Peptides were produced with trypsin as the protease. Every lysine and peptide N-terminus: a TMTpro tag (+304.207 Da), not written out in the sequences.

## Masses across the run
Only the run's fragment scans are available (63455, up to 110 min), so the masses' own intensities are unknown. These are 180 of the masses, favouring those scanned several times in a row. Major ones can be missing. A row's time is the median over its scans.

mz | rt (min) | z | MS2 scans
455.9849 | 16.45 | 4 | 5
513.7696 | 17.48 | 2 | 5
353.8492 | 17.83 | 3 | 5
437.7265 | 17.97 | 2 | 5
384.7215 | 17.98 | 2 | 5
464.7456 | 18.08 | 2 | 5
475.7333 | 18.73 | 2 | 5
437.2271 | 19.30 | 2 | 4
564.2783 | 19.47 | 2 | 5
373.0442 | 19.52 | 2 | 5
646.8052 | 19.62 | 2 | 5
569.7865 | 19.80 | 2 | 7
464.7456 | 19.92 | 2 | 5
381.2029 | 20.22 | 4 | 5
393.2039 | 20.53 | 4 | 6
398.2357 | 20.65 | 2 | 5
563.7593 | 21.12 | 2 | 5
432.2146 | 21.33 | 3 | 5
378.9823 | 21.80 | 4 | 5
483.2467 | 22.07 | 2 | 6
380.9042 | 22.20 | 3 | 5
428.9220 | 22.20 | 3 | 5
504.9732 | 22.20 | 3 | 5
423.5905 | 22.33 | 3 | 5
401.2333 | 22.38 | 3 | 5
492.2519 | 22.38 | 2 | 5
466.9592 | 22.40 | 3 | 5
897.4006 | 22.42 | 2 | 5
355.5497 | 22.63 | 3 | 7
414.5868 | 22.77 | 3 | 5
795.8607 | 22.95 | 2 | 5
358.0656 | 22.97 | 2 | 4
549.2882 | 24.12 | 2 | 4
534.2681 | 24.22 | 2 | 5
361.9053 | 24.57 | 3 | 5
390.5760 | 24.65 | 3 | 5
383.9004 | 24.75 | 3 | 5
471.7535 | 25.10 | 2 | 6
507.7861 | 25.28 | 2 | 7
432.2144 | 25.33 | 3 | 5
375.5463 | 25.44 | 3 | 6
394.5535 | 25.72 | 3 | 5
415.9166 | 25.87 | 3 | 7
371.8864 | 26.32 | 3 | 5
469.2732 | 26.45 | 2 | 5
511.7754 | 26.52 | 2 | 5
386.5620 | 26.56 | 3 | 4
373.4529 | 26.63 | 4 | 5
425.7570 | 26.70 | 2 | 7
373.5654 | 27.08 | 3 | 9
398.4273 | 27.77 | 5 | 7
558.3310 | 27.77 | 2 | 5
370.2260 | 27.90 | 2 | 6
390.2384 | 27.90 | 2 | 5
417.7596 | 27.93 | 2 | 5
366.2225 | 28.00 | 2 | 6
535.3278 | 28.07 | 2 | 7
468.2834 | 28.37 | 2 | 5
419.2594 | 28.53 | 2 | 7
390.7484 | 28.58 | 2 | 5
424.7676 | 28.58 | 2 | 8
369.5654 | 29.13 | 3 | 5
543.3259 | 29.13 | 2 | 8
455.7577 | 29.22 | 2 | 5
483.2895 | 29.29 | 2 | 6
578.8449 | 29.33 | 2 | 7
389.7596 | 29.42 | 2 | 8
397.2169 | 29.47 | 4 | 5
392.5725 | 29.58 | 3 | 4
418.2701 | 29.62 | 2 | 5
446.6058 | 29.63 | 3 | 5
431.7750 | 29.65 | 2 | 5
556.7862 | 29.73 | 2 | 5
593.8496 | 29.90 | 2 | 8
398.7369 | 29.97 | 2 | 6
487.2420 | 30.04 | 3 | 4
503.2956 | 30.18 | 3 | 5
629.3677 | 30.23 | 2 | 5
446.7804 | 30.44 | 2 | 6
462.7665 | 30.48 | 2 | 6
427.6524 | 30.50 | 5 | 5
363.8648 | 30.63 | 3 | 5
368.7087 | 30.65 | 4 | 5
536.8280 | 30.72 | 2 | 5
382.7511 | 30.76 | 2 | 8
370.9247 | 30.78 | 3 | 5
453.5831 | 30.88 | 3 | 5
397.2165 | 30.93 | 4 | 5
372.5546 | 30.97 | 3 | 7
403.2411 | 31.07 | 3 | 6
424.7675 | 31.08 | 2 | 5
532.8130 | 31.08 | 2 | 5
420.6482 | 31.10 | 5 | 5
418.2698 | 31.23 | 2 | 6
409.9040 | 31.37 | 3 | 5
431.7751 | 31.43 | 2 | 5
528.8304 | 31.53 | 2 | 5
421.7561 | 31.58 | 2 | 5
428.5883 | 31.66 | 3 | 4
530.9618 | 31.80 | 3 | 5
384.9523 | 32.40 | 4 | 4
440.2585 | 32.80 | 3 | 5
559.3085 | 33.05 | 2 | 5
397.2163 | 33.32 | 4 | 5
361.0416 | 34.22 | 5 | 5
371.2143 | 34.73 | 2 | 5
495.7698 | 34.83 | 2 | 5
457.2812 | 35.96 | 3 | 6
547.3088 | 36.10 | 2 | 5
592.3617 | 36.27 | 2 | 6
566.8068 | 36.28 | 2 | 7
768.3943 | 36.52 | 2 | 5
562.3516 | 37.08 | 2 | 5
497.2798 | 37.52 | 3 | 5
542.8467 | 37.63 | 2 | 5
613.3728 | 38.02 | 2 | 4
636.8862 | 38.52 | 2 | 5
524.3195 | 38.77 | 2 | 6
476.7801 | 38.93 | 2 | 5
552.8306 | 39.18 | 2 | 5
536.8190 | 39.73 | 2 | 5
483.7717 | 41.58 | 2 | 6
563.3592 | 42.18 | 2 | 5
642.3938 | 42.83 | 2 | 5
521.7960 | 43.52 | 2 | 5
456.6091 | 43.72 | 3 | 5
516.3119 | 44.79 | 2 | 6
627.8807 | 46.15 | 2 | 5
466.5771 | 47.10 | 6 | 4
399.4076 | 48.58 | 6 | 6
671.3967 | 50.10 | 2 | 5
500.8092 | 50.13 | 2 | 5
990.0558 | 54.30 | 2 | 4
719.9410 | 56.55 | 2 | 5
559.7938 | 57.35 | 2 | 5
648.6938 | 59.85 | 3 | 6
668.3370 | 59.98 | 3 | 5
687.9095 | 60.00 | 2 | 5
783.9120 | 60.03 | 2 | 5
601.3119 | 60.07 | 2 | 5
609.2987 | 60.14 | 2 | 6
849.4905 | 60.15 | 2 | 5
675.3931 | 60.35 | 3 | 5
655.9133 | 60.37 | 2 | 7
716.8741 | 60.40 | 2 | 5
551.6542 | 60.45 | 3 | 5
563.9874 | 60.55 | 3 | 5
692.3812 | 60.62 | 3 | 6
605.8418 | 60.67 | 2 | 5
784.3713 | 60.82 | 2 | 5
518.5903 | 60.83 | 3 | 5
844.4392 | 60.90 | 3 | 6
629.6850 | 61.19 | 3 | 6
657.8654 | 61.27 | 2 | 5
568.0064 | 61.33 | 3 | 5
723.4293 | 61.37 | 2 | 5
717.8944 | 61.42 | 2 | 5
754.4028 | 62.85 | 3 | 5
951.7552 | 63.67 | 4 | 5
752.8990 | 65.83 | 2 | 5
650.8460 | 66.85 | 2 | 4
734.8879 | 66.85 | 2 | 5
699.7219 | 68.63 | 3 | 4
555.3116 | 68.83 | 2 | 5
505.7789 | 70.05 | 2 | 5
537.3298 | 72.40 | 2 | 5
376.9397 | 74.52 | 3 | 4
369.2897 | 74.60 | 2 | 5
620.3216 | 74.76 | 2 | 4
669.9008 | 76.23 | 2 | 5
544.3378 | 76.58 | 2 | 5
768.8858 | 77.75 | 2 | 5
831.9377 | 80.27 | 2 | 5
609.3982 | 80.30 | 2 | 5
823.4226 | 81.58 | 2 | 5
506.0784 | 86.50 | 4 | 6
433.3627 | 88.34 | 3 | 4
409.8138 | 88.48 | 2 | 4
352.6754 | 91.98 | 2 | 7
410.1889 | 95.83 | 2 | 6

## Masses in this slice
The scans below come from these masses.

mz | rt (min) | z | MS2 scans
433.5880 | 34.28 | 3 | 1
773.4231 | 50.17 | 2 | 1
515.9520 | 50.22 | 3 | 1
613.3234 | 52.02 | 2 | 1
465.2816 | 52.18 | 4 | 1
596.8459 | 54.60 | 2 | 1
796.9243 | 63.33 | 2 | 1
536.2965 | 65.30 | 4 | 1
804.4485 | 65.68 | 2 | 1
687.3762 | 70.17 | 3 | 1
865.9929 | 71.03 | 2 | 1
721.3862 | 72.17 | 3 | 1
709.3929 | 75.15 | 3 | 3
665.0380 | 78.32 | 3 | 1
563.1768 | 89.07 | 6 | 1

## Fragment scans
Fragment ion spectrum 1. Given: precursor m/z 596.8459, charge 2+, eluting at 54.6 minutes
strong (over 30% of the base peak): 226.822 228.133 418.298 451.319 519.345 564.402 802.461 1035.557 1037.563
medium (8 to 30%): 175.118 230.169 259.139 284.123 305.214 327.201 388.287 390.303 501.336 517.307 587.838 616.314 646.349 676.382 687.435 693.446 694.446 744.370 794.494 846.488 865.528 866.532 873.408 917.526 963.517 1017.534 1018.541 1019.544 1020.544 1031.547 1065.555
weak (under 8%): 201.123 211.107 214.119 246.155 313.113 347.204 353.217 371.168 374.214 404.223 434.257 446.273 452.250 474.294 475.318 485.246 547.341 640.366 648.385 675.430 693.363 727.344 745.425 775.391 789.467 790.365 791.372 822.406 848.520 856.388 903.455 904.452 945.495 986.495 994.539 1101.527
Putative peptide: LQ(deam)ELGATR
Estimated confidence: confident
Peak labels: y1 175.118, y2-NH3 259.139, cleaved tag 305.214, y3 347.204, a1 390.303, y4 404.223, b1 418.298, y5 517.307, a2 519.345, b2 547.341, p-H2O²⁺ 587.838, y6 646.349, a3 648.385, b3 676.382, y7 775.391, b4 789.467, b5 846.488, b6 917.526

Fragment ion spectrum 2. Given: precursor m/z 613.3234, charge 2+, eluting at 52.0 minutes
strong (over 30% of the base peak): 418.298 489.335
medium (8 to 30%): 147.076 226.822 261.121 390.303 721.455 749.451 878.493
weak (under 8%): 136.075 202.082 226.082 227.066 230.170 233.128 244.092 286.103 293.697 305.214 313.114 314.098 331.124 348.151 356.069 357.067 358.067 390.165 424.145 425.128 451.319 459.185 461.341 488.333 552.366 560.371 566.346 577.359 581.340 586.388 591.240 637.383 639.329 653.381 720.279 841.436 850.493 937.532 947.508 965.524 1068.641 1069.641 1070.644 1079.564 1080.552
Putative peptide: LAPYESNQ
Estimated confidence: confident
Peak labels: Y immonium 136.075, y1 147.076, internal-SN 202.082, y2-NH3 244.092, y2 261.121, cleaved tag 305.214, y3-NH3 331.124, y3 348.151, internal-PYE 390.165, a1 390.303, b1 418.298, y4-H2O 459.185, a2 461.341, b2 489.335, b3 586.388, internal-PYESN 591.240, y6-NH3 720.279, a4 721.455, b4 749.451, a5 850.493, b5 878.493, a6 937.532, b6-H2O 947.508, b6 965.524, b7 1079.564

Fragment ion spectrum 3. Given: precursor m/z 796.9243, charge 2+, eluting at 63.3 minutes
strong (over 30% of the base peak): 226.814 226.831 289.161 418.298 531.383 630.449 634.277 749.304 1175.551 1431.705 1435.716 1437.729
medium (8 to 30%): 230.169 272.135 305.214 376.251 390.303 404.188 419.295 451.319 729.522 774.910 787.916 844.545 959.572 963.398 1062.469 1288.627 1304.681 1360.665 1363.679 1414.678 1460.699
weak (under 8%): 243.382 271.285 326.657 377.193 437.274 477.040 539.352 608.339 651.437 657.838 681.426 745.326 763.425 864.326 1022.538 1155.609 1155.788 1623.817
Putative peptide: ILVVDDTEDNR
Estimated confidence: confident
Peak labels: y2-NH3 272.135, y2 289.161, cleaved tag 305.214, a1 390.303, y3 404.188, b1 418.298, b2 531.383, b3 630.449, y5 634.277, b4 729.522, y6 749.304, p-H2O²⁺ 787.916, b5 844.545, y7 864.326, b6 959.572, y8 963.398, y9 1062.469, y10 1175.551, b9 1304.681

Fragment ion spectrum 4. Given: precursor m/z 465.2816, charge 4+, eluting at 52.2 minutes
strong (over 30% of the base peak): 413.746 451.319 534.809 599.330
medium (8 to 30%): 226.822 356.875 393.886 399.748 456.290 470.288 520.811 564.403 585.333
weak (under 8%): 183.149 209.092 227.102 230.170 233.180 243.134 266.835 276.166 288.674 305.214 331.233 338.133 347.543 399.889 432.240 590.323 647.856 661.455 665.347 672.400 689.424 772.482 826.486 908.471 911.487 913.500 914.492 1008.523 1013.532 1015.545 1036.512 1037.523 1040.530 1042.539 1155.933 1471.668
Putative peptide: RDIHLEEPIK
Estimated confidence: confident
Peak labels: internal-EP-H2O 209.092, internal-EP 227.102, internal-LE 243.134, b4³⁺ 276.166, b2²⁺ 288.674, cleaved tag 305.214, y3²⁺ 331.233, b6³⁺ 356.875, b7³⁺ 399.889, b4²⁺ 413.746, b8³⁺ 432.240, y1 451.319, b5²⁺ 470.288, b6²⁺ 534.809, y2 564.403, b7-H2O²⁺ 590.323, b7²⁺ 599.330, b8²⁺ 647.856, y3 661.455, b3-NH3 672.400, b3 689.424, y4-H2O 772.482, b4 826.486

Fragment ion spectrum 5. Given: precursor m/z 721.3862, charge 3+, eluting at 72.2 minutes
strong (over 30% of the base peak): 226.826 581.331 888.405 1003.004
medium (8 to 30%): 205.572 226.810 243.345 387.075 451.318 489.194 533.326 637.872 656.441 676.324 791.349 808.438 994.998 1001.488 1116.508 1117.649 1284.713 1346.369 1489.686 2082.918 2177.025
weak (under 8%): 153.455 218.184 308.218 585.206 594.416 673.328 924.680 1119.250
Putative peptide: RLVPFEDLPDEEVGSR
Estimated confidence: probable
Peak labels: internal-PFED 489.194, b7²⁺ 581.331, b8²⁺ 637.872, b3-NH3 656.441, y6 676.324, y7 791.349, b11²⁺ 808.438, y8 888.405, y9 1001.488, y10 1116.508, y13 1489.686

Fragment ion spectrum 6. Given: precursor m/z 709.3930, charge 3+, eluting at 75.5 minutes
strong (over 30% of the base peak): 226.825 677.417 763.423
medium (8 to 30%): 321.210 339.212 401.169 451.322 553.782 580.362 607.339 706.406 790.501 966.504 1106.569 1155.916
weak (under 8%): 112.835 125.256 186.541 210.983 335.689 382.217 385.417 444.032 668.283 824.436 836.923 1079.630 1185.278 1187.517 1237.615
Putative peptide: SGASVGIDDMVIPEK
Estimated confidence: confident
Peak labels: y3²⁺ 339.212, internal-GIDD 401.169, y1 451.322, y2 580.362, b4 607.339, y3 677.417, b5 706.406, b6 763.423, y4 790.501, b9 1106.569, b10 1237.615

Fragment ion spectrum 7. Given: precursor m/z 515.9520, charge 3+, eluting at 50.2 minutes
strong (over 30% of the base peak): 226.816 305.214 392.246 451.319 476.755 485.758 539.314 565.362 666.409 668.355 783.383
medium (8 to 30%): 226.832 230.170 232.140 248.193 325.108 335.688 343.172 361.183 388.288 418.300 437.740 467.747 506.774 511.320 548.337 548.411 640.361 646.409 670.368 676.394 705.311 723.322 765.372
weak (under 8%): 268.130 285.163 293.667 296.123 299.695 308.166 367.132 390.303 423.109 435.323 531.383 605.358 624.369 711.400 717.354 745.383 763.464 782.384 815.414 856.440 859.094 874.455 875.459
Putative peptide: SFEDPTNK
Estimated confidence: confident
Peak labels: cleaved tag 305.214, b1 392.246, y1 451.319, a2 511.320, b2 539.314, y2-NH3 548.337, y2 565.362, a3 640.361, y3 666.409, b3 668.355, y4 763.464, b4-H2O 765.372, b4 783.383

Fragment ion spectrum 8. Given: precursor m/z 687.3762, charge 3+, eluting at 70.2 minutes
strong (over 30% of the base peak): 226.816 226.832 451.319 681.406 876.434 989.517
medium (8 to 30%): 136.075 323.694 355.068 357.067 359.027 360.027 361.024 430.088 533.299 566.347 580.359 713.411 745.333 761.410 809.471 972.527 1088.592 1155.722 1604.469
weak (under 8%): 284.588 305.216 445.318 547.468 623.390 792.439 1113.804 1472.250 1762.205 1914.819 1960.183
Putative peptide: NNLDN(deam)LVYQTEK
Estimated confidence: confident
Peak labels: Y immonium 136.075, cleaved tag 305.216, y1 451.319, b2 533.299, y2 580.359, y3 681.406, b4 761.410, y4-NH3 792.439, y4 809.471, b5 876.434, y5 972.527, b6 989.517, b7 1088.592

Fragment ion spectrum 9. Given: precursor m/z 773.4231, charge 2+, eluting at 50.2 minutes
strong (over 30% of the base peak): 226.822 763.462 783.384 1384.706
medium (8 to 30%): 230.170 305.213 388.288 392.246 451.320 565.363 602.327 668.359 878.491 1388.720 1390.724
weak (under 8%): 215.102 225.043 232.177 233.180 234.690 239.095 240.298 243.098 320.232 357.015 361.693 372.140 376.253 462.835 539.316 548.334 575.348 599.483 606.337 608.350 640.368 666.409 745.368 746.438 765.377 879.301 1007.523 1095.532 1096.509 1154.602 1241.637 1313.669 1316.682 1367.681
The same neutral mass as scan 7, in a different charge state and at about the same time. Shared peaks include that scan's b1, b2, b3, b4, y1, y2, y3 and y4.
Putative peptide: SFEDPTNK
Estimated confidence: confident
Peak labels: cleaved tag 305.213, b1 392.246, y1 451.320, b2 539.316, y2-NH3 548.334, y2 565.363, a3 640.368, y3 666.409, b3 668.359, y4-NH3 746.438, y4 763.462, b4-H2O 765.377, b4 783.384, y5 878.491, b7 1095.532, y7 1154.602

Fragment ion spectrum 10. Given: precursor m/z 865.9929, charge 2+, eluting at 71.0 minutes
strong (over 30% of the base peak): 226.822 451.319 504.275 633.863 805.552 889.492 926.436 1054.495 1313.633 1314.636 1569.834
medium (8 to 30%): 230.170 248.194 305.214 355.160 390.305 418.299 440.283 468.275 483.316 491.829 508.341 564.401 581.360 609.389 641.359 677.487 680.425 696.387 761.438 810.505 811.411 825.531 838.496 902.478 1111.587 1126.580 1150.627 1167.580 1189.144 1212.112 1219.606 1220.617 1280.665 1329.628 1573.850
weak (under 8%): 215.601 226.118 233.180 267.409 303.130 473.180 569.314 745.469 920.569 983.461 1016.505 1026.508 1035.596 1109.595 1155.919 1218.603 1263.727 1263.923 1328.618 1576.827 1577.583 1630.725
Putative peptide: YIDDN(deam)GALLK
Estimated confidence: confident
Peak labels: cleaved tag 305.214, a1 440.283, y1 451.319, b1 468.275, y2 564.401, b2 581.360, y3 677.487, b3 696.387, y5 805.552, b4 811.411, y6 920.569, b5 926.436, b6 983.461, a7 1026.508, y7 1035.596, b7 1054.495, y8 1150.627, b8 1167.580, b9 1280.665

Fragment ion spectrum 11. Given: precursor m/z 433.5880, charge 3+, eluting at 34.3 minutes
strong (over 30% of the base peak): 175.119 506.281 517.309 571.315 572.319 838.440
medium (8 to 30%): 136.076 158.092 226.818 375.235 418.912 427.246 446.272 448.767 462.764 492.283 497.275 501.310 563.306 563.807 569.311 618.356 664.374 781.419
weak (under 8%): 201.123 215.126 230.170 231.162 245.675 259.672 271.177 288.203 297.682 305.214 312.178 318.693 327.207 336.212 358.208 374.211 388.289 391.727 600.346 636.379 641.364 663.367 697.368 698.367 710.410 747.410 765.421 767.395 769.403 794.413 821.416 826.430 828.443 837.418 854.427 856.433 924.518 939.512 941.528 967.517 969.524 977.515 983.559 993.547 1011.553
Putative peptide: RGYTAASIR
Estimated confidence: confident
Peak labels: Y immonium 136.076, y1-NH3 158.092, y1 175.119, internal-SI 201.123, y4-NH3²⁺ 215.126, b1²⁺ 231.162, b2²⁺ 259.672, y2-NH3 271.177, y2 288.203, cleaved tag 305.214, y3-NH3 358.208, y3 375.235, b4²⁺ 391.727, b5²⁺ 427.246, y4 446.272, b6²⁺ 462.764, b7-H2O²⁺ 497.275, b2-NH3 501.310, b7²⁺ 506.281, y5 517.309, y6-H2O 600.346, y6 618.356, b3-NH3 664.374, b4-NH3 765.421, y7 781.419, y8-NH3 821.416, y8 838.440, b6 924.518, a7 983.559, b7-H2O 993.547, b7 1011.553

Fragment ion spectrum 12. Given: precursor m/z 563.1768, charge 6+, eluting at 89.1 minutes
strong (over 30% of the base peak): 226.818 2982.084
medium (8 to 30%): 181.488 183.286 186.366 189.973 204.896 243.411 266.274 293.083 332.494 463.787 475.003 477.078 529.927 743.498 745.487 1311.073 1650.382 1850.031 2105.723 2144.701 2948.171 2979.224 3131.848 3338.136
Putative peptide: no reliable match

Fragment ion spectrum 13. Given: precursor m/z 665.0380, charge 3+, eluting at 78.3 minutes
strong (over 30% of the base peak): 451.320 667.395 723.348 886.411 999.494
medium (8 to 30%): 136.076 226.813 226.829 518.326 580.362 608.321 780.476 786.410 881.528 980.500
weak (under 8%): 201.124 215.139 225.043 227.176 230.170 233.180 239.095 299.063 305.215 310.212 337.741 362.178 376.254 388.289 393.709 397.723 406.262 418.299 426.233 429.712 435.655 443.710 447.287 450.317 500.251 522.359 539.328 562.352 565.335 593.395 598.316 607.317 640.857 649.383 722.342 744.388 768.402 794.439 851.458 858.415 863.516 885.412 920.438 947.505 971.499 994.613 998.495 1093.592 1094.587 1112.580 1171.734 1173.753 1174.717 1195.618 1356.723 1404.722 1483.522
Putative peptide: TSDDYLLTLSEK
Estimated confidence: confident
Peak labels: Y immonium 136.076, internal-LS 201.124, internal-LT 215.139, internal-LL 227.176, cleaved tag 305.215, b1 406.262, y1 451.320, y2-H2O 562.352, y2 580.362, b3 608.321, y3-H2O 649.383, y3 667.395, b4 723.348, y4 780.476, a5 858.415, y5-H2O 863.516, y5 881.528, b5 886.411, a6 971.499, y6 994.613, b6 999.494, b7 1112.580, b8-H2O 1195.618

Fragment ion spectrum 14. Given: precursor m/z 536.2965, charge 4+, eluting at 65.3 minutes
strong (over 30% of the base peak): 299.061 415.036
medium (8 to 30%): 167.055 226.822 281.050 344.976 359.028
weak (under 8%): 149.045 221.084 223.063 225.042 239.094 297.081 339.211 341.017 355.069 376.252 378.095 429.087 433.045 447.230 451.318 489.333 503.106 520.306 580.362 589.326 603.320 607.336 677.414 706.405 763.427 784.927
Against scan 6, this peptide measures about 16.00 Da heavier. Recurring here: that scan's b4, b5, b6, y1, y2, y3 and y3²⁺.
Putative peptide: SGASVGIDDM(ox)VIPEK
Estimated confidence: probable
Peak labels: y3²⁺ 339.211, y1 451.318, b3 520.306, y2 580.362, b4-H2O 589.326, b4 607.336, y3 677.414, b5 706.405, b6 763.427

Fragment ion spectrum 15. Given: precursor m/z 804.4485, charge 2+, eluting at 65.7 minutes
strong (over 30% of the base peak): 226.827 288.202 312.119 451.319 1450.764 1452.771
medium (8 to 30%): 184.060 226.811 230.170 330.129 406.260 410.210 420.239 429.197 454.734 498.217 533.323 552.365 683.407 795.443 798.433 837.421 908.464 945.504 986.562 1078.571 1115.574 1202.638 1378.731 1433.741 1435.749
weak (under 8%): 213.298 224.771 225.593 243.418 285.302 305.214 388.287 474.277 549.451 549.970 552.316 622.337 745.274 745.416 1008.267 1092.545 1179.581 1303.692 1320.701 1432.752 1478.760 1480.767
Putative peptide: TSETNALGLELR
Estimated confidence: likely
Peak labels: y2 288.202, cleaved tag 305.214, b1 406.260, b3 622.337, y6-NH3 683.407, p-H2O²⁺ 795.443, b5 837.421, b6 908.464, y9 986.562, b8 1078.571, y11 1202.638, b10 1320.701

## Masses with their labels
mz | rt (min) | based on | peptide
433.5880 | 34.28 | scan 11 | RGYTAASIR
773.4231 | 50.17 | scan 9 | SFEDPTNK
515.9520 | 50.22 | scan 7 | SFEDPTNK
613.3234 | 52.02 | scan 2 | LAPYESNQ
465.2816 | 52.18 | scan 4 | RDIHLEEPIK
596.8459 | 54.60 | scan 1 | LQ(deam)ELGATR
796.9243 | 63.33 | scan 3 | ILVVDDTEDNR
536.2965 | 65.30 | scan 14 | SGASVGIDDM(ox)VIPEK
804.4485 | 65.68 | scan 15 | TSETNALGLELR (uncertain)
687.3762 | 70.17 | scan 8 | NNLDN(deam)LVYQTEK
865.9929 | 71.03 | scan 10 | YIDDN(deam)GALLK
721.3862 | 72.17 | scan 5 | RLVPFEDLPDEEVGSR
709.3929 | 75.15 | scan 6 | SGASVGIDDMVIPEK
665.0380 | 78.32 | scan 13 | TSDDYLLTLSEK
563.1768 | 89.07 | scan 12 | not assigned